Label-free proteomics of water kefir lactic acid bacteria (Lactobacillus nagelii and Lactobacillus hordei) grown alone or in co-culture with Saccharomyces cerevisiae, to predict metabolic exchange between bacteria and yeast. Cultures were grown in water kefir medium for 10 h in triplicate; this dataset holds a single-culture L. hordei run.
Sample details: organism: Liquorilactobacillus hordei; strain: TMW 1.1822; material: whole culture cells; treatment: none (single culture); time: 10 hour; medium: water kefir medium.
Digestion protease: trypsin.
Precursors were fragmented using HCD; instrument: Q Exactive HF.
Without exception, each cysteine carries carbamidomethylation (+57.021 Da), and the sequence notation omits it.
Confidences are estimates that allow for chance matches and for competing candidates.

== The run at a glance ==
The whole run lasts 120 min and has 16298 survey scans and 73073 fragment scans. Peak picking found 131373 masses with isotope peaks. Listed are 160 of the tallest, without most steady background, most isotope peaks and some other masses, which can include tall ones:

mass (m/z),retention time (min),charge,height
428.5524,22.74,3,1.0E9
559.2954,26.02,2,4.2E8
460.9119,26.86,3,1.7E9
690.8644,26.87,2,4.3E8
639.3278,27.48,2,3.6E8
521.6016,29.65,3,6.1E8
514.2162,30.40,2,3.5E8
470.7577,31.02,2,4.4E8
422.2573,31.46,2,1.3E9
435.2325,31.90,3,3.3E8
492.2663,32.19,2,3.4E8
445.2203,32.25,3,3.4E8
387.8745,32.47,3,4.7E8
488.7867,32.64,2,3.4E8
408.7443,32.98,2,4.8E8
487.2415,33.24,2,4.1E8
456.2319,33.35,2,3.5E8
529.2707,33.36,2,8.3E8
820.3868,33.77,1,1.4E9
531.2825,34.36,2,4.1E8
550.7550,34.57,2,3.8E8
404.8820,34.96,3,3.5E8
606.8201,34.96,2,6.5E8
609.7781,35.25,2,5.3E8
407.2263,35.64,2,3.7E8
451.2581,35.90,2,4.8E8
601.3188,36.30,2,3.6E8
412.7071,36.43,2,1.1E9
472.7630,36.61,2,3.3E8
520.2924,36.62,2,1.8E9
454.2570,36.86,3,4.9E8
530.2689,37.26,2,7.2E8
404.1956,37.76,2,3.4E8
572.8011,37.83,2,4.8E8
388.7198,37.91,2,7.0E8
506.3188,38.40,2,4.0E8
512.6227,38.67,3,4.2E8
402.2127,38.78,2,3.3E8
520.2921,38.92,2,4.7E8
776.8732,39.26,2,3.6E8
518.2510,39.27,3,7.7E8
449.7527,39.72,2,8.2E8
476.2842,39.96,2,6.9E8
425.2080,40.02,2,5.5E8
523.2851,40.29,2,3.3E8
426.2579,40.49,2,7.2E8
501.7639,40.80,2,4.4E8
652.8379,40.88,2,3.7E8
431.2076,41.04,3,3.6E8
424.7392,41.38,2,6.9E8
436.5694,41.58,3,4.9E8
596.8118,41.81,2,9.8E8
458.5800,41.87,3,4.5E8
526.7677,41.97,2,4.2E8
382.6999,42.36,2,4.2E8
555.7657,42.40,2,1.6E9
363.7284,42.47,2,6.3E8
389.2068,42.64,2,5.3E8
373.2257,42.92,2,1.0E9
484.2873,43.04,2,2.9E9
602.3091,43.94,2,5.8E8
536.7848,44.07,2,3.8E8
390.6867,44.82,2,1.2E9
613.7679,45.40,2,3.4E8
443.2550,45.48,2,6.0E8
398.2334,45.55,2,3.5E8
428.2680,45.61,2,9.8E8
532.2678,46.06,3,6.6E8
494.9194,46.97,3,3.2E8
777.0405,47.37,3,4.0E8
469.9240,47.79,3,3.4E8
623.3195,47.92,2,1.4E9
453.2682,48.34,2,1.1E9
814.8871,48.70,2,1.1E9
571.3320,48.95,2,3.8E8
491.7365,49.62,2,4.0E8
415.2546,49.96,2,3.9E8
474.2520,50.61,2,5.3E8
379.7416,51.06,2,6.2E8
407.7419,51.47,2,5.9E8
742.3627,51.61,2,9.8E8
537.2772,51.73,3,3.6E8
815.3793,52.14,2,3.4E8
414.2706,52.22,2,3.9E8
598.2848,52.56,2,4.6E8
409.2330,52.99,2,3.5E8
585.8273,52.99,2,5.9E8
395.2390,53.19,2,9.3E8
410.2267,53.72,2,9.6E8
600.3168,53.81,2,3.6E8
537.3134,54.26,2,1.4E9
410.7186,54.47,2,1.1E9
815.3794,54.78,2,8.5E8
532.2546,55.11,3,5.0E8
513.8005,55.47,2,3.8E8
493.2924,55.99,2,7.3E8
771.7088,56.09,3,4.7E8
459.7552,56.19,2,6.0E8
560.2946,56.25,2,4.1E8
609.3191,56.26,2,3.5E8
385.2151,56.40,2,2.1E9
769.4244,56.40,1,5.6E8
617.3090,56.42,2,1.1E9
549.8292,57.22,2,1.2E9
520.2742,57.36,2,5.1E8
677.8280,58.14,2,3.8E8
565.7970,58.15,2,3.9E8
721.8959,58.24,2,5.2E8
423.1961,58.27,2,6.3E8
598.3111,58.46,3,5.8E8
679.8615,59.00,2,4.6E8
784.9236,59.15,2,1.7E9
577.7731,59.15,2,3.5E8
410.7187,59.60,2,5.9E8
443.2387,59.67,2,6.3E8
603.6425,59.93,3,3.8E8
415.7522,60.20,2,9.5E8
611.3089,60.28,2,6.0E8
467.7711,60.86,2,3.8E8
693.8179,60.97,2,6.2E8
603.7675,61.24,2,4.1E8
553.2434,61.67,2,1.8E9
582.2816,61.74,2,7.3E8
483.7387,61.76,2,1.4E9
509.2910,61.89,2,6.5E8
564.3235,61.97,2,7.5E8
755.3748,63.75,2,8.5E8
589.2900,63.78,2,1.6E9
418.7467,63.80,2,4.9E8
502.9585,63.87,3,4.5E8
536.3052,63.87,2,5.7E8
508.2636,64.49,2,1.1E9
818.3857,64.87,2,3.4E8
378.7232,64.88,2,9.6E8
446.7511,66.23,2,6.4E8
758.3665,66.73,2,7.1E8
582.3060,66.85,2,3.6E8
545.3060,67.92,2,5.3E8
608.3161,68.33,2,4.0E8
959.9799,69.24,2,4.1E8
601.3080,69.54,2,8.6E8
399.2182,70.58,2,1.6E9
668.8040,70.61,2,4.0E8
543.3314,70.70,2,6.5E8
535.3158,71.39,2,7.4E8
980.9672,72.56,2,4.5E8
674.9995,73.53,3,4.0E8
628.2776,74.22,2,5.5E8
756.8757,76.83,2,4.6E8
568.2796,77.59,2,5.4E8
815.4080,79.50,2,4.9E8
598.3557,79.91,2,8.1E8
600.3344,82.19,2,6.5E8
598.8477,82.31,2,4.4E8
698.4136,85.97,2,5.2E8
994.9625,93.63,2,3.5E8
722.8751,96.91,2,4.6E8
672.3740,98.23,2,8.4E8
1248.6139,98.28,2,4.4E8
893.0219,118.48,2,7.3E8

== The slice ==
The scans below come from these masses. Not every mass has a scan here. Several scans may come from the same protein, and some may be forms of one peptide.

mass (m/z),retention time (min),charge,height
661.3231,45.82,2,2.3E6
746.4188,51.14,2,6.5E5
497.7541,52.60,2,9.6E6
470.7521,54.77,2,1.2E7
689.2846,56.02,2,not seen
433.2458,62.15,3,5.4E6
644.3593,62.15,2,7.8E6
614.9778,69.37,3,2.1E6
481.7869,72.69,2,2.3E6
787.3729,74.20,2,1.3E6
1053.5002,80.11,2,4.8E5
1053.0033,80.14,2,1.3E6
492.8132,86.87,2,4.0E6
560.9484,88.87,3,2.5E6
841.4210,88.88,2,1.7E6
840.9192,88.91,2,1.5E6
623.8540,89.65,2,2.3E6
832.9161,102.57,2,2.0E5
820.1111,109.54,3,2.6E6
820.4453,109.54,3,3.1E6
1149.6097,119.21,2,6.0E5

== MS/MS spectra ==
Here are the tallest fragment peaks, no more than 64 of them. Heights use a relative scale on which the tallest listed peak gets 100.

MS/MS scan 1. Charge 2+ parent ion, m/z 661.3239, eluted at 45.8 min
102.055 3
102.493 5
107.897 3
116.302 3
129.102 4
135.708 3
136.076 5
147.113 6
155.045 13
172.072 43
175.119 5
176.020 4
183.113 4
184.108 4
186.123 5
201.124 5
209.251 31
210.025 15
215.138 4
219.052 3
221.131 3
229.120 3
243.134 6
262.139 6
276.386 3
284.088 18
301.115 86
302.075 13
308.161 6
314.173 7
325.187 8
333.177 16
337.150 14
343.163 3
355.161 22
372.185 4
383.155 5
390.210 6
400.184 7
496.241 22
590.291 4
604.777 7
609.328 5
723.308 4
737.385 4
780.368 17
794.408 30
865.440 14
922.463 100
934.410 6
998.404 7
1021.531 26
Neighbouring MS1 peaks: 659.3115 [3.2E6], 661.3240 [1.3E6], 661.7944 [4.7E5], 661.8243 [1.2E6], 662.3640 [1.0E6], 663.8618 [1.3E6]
Peptide candidates:
1) GNEVGAGQIYADK	confident
Peak identities: 922.463 is y9 | 301.115 is b3 | 172.072 is b2 | 794.408 is y7 | 1021.531 is y10 | 496.241 is y4 | 284.088 is b3-17 | 333.177 is y3 | 865.440 is y8 | 155.045 is b2-17 | 400.184 is b4 | 147.113 is y1 | 262.139 is y2 | 136.076 is Imm-Y | 201.124 is int. EV-28 | 609.328 is y5 | 383.155 is b4-17 | 129.102 is y1-18 | 737.385 is y6 | 372.185 is a4 | 229.120 is int. EV | 102.055 is Imm-E | 343.163 is int. NEV

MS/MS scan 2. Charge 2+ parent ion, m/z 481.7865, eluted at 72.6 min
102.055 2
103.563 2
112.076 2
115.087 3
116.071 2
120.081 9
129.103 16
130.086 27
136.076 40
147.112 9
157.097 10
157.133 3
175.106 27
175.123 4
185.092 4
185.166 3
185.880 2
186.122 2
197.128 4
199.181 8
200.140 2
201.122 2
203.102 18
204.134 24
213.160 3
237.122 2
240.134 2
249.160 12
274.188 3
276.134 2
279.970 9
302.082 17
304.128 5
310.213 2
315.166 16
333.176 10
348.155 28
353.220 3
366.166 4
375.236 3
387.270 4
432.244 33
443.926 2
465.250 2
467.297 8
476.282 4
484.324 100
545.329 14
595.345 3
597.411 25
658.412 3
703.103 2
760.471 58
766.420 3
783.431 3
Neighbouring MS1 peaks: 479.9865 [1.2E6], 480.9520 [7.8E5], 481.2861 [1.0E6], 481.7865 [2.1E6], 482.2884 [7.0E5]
Peptide candidates:
1) TTYIPLVR	confident
Peak identities: 484.324 is y4 | 760.471 is y6 | 136.076 is Imm-Y | 348.155 is b3-18 | 175.106 is a2 | 597.411 is y5 | 203.102 is b2 | 467.297 is y4-17 | 366.166 is b3 | 387.270 is y3 | 185.092 is b2-18 | 213.160 is int. LV | 274.188 is y2 | 185.166 is int. LV-28 | 310.213 is int. PLV

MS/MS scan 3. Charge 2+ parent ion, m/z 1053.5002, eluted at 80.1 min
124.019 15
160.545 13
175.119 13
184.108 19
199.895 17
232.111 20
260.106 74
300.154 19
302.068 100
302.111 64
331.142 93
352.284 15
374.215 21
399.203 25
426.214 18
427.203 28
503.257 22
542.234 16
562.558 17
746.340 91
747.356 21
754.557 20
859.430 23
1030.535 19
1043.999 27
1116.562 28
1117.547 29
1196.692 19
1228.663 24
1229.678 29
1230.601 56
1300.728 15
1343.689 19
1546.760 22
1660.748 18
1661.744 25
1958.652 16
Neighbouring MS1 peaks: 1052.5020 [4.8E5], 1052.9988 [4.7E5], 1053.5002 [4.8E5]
Peptide candidates:
1) QMAIDSDLNSGLINEEQAR picked at isotope +2	confident
Peak identities: 331.142 is b3 | 746.340 is y6 | 260.106 is b2 | 1230.601 is y11 | 427.203 is b4-17 | 1116.562 is y10 | 859.430 is y7 | 503.257 is y4 | 374.215 is y3 | 232.111 is a2 | 1343.689 is y12 | 300.154 is int. AID | 426.214 is b4-18 | 175.119 is y1

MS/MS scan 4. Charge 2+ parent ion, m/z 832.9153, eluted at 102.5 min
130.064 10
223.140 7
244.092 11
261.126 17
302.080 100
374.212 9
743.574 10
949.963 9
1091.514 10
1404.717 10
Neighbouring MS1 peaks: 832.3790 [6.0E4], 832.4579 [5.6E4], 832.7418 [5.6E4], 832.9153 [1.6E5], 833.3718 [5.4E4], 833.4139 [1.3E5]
Peptide candidates:
1) LM[+15.9949]IISPDDEPFPFK	possible
Peak identities: 261.126 is b2 | 1404.717 is y12 | 1091.514 is y9 | 374.212 is b3

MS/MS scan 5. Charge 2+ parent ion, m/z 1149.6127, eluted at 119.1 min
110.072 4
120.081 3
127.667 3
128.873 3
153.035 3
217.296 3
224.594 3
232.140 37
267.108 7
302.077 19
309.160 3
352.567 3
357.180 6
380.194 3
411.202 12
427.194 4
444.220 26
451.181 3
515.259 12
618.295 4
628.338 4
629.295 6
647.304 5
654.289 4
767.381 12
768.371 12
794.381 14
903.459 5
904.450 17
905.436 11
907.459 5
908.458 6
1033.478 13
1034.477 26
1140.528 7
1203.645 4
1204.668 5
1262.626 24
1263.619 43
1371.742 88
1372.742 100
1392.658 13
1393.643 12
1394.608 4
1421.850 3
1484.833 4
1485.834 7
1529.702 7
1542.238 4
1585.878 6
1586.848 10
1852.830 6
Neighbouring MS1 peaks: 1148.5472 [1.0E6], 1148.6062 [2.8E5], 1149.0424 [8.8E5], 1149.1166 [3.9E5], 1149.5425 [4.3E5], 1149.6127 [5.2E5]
Peptide candidates:
1) FSSEFLTLPAPLYIVNNNTR picked at isotope +2	probable
Peak identities: 1372.742 is y12 iso1 | 1371.742 is y12 | 794.381 is b7-18 | 1485.834 is y13 iso1 | 1585.878 is y14 | 908.458 is b8-18 iso1 | 907.459 is b8-18 | 1484.833 is y13 | 1203.645 is y10 | 618.295 is y5 | 451.181 is b4 | 120.081 is Imm-F

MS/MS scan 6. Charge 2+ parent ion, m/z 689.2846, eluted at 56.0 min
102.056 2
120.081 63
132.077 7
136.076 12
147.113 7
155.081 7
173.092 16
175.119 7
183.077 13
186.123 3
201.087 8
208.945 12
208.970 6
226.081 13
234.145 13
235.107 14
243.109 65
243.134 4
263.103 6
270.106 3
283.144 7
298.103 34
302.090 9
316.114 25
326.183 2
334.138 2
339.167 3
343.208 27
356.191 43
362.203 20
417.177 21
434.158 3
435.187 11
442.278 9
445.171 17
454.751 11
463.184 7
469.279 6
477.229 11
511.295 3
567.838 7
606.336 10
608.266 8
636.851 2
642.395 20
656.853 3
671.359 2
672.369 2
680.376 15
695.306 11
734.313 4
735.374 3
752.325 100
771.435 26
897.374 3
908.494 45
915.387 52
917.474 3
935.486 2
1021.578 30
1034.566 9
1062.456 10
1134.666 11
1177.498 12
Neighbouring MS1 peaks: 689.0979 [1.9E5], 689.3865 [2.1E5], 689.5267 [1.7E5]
Peptide candidates:
1) EADFYGSMDGASK	confident
Peak identities: 752.325 is y8 | 120.081 is Imm-F | 915.387 is y9 | 298.103 is b3-18 | 316.114 is b3 | 362.203 is y4 | 445.171 is b4-18 | 173.092 is a2 | 235.107 is int. DF-28 | 183.077 is b2-18 | 234.145 is y2 | 136.076 is Imm-Y | 695.306 is y7 | 477.229 is y5 | 435.187 is a4 | 1062.456 is y10 | 608.266 is y6 | 201.087 is b2 | 463.184 is b4 | 147.113 is y1 | 263.103 is int. DF | 734.313 is y8-18 | 897.374 is y9-18 | 102.056 is a1 | 334.138 is int. ADF
Further peaks fit a co-eluting peptide: NQILHESIVPAR/2 at m/z 688.89, with 175.119 is y1 | 243.109 is b2 | 343.208 is y3 | 356.191 is b3 | 442.278 is y4 | 469.279 is b4 | 606.336 is b5 | 642.395 is y6 | 735.374 is b6 | 771.435 is y7 | 908.494 is y8 | 1021.578 is y9 | 1034.566 is b9 | 1134.666 is y10

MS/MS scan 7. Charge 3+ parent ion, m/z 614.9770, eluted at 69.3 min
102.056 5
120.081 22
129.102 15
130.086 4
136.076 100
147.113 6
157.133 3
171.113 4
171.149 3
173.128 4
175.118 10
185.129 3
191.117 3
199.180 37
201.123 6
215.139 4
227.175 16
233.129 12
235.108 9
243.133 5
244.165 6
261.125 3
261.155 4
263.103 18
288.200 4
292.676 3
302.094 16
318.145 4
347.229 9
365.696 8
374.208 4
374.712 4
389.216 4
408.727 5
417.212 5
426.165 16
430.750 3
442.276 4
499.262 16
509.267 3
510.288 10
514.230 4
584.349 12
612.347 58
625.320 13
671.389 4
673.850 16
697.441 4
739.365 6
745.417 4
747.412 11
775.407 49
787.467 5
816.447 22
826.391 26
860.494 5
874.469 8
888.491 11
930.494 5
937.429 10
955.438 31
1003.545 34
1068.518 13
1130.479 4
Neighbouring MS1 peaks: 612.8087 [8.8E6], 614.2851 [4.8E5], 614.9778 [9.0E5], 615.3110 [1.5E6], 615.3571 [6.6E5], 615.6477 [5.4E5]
Peptide candidates:
1) IRDNLYLESNDYSIK	confident
Peak identities: 136.076 is Imm-Y | 612.347 is b5 | 775.407 is b6 | 955.438 is y8 | 826.391 is y7 | 499.262 is b4 | 129.102 is y1-18 | 1068.518 is y9 | 625.320 is y5 | 584.349 is a5 | 888.491 is b7 | 747.412 is a6 | 510.288 is y4 | 937.429 is y8-18 | 347.229 is y3 | 147.113 is y1 | 739.365 is y6 | 201.123 is int. SI | 243.133 is int. LE | 860.494 is a7 | 102.056 is Imm-E | 130.086 is y1-17 | 173.128 is int. SI-28 | 215.139 is int. LE-28 | 509.267 is b8^2+

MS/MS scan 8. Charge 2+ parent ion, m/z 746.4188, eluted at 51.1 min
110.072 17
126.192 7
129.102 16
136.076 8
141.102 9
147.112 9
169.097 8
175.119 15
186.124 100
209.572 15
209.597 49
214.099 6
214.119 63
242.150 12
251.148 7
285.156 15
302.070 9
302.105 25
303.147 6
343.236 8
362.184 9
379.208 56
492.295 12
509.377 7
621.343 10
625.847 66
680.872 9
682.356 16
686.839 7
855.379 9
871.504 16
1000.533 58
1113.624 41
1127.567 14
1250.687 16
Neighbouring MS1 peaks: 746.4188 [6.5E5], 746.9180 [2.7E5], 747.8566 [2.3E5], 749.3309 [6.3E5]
Peptide candidates:
1) IQHIETSQGPILR	probable
Peak identities: 625.847 is y11^2+ | 1000.533 is y9 | 379.208 is b3 | 1113.624 is y10 | 110.072 is Imm-H | 871.504 is y8 | 1250.687 is y11 | 175.119 is y1 | 492.295 is b4 | 242.150 is b2 | 621.343 is b5 | 680.872 is y12-18^2+ | 362.184 is b3-17

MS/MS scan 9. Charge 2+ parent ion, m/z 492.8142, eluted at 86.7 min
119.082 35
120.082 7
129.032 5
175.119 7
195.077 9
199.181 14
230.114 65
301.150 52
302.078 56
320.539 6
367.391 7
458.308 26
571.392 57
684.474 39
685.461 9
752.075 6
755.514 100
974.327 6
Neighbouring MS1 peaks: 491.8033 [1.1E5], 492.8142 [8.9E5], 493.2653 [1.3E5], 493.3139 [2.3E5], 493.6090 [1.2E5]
Peptide candidates:
1) TQAILGILR	confident
Peak identities: 755.514 is y7 | 230.114 is b2 | 571.392 is y5 | 301.150 is b3 | 684.474 is y6 | 458.308 is y4 | 175.119 is y1

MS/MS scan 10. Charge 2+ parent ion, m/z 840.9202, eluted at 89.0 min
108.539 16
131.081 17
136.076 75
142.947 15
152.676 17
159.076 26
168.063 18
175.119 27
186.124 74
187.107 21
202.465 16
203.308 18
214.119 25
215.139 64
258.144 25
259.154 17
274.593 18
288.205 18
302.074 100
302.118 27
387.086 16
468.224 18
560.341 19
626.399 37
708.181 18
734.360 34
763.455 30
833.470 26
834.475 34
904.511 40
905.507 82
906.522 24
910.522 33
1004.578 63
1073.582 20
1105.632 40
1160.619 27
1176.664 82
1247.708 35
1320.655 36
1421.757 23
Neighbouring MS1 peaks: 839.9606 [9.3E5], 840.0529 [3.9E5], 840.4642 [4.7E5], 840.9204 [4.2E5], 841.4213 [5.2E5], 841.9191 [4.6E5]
Peptide candidates:
1) NVFCSYFHGPILAR	confident
Peak identities: 136.076 is Imm-Y | 186.124 is a2 | 626.399 is y6 | 1320.655 is y11 | 734.360 is y12^2+ | 910.522 is y8 | 763.455 is y7 | 1160.619 is y10 | 175.119 is y1 | 214.119 is b2 | 1073.582 is y9
Further peaks fit a co-eluting peptide: SAVSSAATVASSVNSVLK/2 at m/z 839.46, with 159.076 is b2 | 258.144 is b3 | 560.341 is y5 | 833.470 is y8 | 904.511 is y9

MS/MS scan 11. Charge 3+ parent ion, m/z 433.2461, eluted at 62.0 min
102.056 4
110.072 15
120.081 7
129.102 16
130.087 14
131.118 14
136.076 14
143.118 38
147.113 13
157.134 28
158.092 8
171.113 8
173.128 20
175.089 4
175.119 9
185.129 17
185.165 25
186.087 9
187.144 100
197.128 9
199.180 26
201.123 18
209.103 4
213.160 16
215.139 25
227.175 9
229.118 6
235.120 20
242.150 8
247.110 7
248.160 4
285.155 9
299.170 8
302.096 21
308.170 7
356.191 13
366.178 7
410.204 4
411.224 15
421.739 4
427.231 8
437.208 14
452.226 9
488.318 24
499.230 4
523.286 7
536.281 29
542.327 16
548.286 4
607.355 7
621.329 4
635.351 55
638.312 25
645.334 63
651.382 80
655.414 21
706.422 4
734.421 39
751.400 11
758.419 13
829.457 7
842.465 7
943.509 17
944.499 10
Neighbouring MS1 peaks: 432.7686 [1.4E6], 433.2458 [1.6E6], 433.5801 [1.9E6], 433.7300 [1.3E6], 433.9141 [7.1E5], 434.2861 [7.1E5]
Peptide candidates:
1) IAGINALPHYTK	confident
Peak identities: 645.334 is y5 | 157.134 is a2 | 185.129 is b2 | 943.509 is y8 | 129.102 is y1-18 | 110.072 is Imm-H | 411.224 is y3 | 130.087 is y1-17 | 136.076 is Imm-Y | 356.191 is int. AGIN | 147.113 is y1 | 758.419 is y6 | 285.155 is int. GIN | 242.150 is b3 | 299.170 is int. INA | 523.286 is b6-17 | 829.457 is y7 | 548.286 is y4 | 248.160 is y2 | 499.230 is int. PHYT

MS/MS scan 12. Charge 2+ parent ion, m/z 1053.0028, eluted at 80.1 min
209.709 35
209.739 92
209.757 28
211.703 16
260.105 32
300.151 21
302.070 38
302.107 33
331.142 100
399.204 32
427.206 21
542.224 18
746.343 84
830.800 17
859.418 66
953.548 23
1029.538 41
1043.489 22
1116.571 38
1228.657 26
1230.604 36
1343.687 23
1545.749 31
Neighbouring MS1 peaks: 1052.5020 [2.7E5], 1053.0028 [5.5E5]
Peptide candidates:
1) QMAIDSDLNSGLINEEQAR picked at isotope +1	confident
Peak identities: 331.142 is b3 | 746.343 is y6 | 859.418 is y7 | 1029.538 is y9 | 1116.571 is y10 | 1230.604 is y11 | 260.105 is b2 | 1545.749 is y14 | 1343.687 is y12 | 1043.489 is parent-18^2+ | 427.206 is b4-17 | 542.224 is b5-17

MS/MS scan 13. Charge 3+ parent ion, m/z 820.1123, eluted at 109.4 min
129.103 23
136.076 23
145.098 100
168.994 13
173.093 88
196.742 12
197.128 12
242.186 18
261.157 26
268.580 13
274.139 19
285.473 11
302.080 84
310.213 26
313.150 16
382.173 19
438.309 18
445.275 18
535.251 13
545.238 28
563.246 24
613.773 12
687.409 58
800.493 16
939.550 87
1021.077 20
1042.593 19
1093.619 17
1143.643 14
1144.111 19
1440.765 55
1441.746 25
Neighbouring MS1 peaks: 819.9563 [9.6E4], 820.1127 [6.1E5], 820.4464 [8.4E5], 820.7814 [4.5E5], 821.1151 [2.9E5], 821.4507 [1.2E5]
Peptide candidates:
1) TATGSYPVLKPDSVNQILEALNK	probable
Peak identities: 145.098 is a2 | 173.093 is b2 | 939.550 is y17^2+ | 687.409 is y6 | 1440.765 is y13 | 310.213 is int. PVL | 261.157 is y2 | 563.246 is b6-18 | 129.103 is y1-18 | 136.076 is Imm-Y | 1021.077 is y18^2+ | 1042.593 is y9 | 274.139 is b3 | 242.186 is int. LK | 438.309 is int. PVLK | 445.275 is y4 | 800.493 is y7 | 313.150 is b4-18 | 1143.643 is y21^2+ | 197.128 is int. PV

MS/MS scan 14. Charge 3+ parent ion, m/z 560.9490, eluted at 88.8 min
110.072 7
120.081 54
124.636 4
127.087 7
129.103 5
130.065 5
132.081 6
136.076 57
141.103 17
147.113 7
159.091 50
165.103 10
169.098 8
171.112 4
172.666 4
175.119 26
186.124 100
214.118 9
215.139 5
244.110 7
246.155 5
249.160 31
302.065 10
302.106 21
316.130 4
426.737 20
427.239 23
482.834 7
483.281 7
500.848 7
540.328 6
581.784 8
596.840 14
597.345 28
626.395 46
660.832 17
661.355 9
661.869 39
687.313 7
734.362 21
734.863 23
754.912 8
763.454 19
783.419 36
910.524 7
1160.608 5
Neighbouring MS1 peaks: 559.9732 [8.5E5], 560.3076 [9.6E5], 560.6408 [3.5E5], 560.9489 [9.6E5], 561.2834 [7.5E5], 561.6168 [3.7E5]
Same neutral mass as scan 10, at another charge and at about the same time. The peaks in common include scan 10's b2, y1, y6, y7, y8, y10 and y12^2+.
Peptide candidates:
1) NVFCSYFHGPILAR	confident
Peak identities: 186.124 is a2 | 136.076 is Imm-Y | 120.081 is Imm-F | 626.395 is y6 | 175.119 is y1 | 734.863 is y12^2+ iso1 | 734.362 is y12^2+ | 763.454 is y7 | 660.832 is y11^2+ | 214.118 is b2 | 910.524 is y8 | 110.072 is Imm-H | 246.155 is y2 | 1160.608 is y10

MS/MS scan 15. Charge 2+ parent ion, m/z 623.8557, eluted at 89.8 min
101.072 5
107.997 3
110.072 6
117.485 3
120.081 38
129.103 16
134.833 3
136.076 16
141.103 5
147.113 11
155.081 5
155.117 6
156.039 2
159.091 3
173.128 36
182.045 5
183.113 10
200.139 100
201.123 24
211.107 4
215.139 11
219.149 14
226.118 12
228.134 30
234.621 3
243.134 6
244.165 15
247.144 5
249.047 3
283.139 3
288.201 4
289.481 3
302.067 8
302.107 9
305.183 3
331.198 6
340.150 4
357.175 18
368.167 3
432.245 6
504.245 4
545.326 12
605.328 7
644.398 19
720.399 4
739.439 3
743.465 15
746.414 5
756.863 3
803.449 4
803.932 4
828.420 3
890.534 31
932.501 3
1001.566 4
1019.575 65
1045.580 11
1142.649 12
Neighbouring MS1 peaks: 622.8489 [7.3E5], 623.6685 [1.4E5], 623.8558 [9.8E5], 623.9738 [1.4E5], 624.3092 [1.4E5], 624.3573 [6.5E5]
Peptide candidates:
1) NIEFVVLTSPK	confident
Peak identities: 200.139 is a2 | 1019.575 is y9 | 120.081 is Imm-F | 890.534 is y8 | 228.134 is b2 | 644.398 is y6 | 357.175 is b3 | 129.103 is y1-18 | 244.165 is y2 | 743.465 is y7 | 219.149 is int. FV-28 | 545.326 is y5 | 215.139 is int. LT | 147.113 is y1 | 331.198 is y3 | 243.134 is int. IE | 432.245 is y4 | 247.144 is int. FV | 1001.566 is y9-18 | 211.107 is b2-17 | 504.245 is b4 | 340.150 is b3-17

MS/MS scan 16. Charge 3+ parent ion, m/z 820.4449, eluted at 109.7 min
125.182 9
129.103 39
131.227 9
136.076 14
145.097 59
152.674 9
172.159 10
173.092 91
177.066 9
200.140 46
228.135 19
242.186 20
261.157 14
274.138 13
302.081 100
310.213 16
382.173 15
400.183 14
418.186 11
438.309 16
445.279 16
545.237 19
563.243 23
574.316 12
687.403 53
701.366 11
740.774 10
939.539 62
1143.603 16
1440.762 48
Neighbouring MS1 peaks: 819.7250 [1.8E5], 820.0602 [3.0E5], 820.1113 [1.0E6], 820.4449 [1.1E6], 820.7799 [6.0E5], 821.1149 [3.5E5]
Peptide candidates:
1) TATGSYPVLKPDSVNQILEALNK picked at isotope +1	probable
Peak identities: 173.092 is b2 | 939.539 is y17^2+ | 145.097 is a2 | 687.403 is y6 | 1440.762 is y13 | 200.140 is int. LN-28 | 129.103 is y1-18 | 563.243 is b6-18 | 242.186 is int. LK | 228.135 is int. LN | 438.309 is int. PVLK | 1143.603 is y21^2+ | 310.213 is int. PVL | 445.279 is y4 | 261.157 is y2 | 400.183 is b5-18 | 136.076 is Imm-Y | 274.138 is b3 | 574.316 is y5 | 418.186 is b5

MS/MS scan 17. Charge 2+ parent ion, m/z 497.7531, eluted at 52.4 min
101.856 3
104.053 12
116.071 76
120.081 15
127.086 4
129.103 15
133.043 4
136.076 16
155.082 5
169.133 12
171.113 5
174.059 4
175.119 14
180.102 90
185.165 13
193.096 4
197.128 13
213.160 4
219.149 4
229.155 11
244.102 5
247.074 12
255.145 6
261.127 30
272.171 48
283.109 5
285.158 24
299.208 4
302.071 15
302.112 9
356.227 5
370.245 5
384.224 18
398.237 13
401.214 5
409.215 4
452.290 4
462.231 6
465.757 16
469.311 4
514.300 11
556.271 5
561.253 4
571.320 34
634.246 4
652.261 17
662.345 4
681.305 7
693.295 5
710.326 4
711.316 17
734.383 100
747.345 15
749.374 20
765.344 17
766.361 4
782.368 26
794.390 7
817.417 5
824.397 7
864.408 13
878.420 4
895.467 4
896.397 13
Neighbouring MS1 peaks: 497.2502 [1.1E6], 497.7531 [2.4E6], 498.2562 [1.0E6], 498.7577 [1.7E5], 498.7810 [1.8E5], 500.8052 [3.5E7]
Peptide candidates:
1) LGLNM[+15.9949]SSTR	possible
Peak identities: 711.316 is y6 | 465.757 is parent-64^2+ | 175.119 is y1 | 398.237 is b4 | 104.053 is Imm-M | 824.397 is y7 | 817.417 is y8-64 | 693.295 is y6-18 | 171.113 is b2 | 370.245 is a4

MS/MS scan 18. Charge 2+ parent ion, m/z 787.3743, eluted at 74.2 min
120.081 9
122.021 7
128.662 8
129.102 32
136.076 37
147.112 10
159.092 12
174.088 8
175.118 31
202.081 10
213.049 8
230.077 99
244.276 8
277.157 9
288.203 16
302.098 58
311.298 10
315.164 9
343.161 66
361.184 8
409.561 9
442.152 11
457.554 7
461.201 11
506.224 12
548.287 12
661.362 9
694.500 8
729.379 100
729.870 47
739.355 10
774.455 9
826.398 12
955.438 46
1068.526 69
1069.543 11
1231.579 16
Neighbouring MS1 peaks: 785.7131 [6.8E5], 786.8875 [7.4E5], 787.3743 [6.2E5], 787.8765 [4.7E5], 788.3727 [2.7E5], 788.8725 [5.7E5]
Against scan 7, this peptide measures about 269.18 Da lighter. The peaks in common include that scan's y1, y6, y7, y8 and y9. Shifted by that mass: scan 7's b6 to 506.224 (b4 here).
Peptide candidates:
1) DNLYLESNDYSIK	confident
Peak identities: 230.077 is b2 | 1068.526 is y9 | 343.161 is b3 | 729.870 is y12^2+ | 955.438 is y8 | 136.076 is Imm-Y | 129.102 is y1-18 | 1231.579 is y10 | 826.398 is y7 | 506.224 is b4 | 202.081 is a2 | 147.112 is y1 | 739.355 is y6 | 277.157 is int. LY | 315.164 is a3 | 213.049 is b2-17 | 361.184 is y6-18^2+

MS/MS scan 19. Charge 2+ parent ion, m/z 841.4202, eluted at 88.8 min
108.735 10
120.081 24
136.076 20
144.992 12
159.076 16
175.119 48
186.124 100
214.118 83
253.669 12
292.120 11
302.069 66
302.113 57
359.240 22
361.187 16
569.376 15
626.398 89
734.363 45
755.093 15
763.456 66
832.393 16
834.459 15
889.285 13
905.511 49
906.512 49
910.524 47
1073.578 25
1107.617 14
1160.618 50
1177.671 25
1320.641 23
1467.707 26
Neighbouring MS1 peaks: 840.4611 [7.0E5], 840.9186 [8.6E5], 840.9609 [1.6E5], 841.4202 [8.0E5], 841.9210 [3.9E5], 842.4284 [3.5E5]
Peptide candidates:
1) NVFCSYFHGPILAR picked at isotope +1	confident
Peak identities: 186.124 is a2 | 626.398 is y6 | 214.118 is b2 | 763.456 is y7 | 1160.618 is y10 | 175.119 is y1 | 910.524 is y8 | 734.363 is y12^2+ | 1467.707 is y12 | 1073.578 is y9 | 120.081 is Imm-F | 1320.641 is y11 | 359.240 is y3 | 136.076 is Imm-Y | 361.187 is b3 | 569.376 is y5

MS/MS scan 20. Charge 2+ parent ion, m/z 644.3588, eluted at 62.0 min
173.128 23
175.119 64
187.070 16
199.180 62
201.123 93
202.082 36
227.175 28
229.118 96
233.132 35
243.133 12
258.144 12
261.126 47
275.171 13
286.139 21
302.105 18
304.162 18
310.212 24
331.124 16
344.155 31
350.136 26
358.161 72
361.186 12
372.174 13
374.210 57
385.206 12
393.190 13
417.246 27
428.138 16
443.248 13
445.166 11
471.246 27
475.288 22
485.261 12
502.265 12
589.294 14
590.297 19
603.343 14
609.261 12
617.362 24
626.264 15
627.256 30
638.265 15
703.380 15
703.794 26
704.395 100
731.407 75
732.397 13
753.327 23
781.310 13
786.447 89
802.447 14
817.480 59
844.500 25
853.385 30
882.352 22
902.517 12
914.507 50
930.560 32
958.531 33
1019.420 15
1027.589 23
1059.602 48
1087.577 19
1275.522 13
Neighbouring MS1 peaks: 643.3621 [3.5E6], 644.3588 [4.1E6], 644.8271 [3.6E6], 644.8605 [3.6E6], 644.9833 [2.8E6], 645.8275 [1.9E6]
Peptide candidates:
1) VEELITQSIQK	confident
Peak identities: 704.395 is y6 | 229.118 is b2 | 201.123 is a2 | 358.161 is b3 | 817.480 is y7 | 1059.602 is y9 | 930.560 is y8 | 471.246 is b4 | 475.288 is y4 | 603.343 is y5 | 372.174 is int. EEL | 275.171 is y2 | 443.248 is a4 | 485.261 is int. EELI | 258.144 is y2-17
Further peaks fit a co-eluting peptide: SNENINSIIER/2 at m/z 644.83, with 175.119 is y1 | 202.082 is b2 | 304.162 is y2 | 331.124 is b3 | 417.246 is y3 | 445.166 is b4 | 617.362 is y5 | 731.407 is y6 | 958.531 is y8 | 1087.577 is y9

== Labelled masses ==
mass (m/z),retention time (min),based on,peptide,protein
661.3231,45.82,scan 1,GNEVGAGQIYADK,flhA
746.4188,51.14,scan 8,IQHIETSQGPILR,YdbS-like PH domain-containing protein (A0A3Q8CL12)
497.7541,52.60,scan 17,LGLNM[+15.9949]SSTR (uncertain),"flhA, if the peptide is right"
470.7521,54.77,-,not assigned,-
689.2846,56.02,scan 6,EADFYGSMDGASK,flhA
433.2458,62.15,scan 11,IAGINALPHYTK,gatD
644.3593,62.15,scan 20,VEELITQSIQK,flhA
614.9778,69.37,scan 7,IRDNLYLESNDYSIK,flhA
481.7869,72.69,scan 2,TTYIPLVR,YdbS-like PH domain-containing protein (A0A3Q8CL12)
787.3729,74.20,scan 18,DNLYLESNDYSIK,flhA
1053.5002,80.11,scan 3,QMAIDSDLNSGLINEEQAR picked at isotope +2,flhA
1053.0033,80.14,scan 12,QMAIDSDLNSGLINEEQAR picked at isotope +1,flhA
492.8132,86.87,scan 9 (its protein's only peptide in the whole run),TQAILGILR,Sugar-binding domain-containing protein (A0A3Q8CDD2) (rests on one peptide)
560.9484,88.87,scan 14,NVFCSYFHGPILAR,gatD
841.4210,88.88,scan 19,NVFCSYFHGPILAR picked at isotope +1,gatD
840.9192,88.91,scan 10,NVFCSYFHGPILAR,gatD
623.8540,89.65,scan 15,NIEFVVLTSPK,flhA
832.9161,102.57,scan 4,LM[+15.9949]IISPDDEPFPFK (uncertain),"flhA, if the peptide is right"
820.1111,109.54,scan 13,TATGSYPVLKPDSVNQILEALNK,flhA
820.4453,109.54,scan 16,TATGSYPVLKPDSVNQILEALNK picked at isotope +1,flhA
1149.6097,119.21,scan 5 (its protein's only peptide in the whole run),FSSEFLTLPAPLYIVNNNTR picked at isotope +2,Sugar-binding domain-containing protein (A0A3Q8CDD2) (rests on one peptide)

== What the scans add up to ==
- Scans 1, 3, 6, 7, 12, 13, 15, 16, 18 and 20: 8 peptides of Flagellar biosynthesis protein FlhA (flhA, A0A0A7RFN2, Liquorilactobacillus hordei). These scans cover residues 154-172, 181-193, 402-416, 419-431, 601-634 and 643-653 of its 691 residues. Scans 4 and 17 may belong here too.
- Scans 2 and 8: 2 peptides of YdbS-like PH domain-containing protein (BSQ49_00530, A0A3Q8CL12, Liquorilactobacillus hordei). These scans cover residues 99-119 of its 163 residues.
- Scans 5 and 9: 2 peptides of Sugar-binding domain-containing protein (BSQ49_11240, A0A3Q8CDD2, Liquorilactobacillus hordei). These scans cover residues 162-181 and 282-290 of its 313 residues.
- Scans 10, 11, 14 and 19: 2 peptides of Lipid II isoglutaminyl synthase (glutamine-hydrolyzing) subunit GatD (gatD, A0A3S6QPQ3, Liquorilactobacillus hordei). These scans cover residues 113-124 and 187-200 of its 234 residues.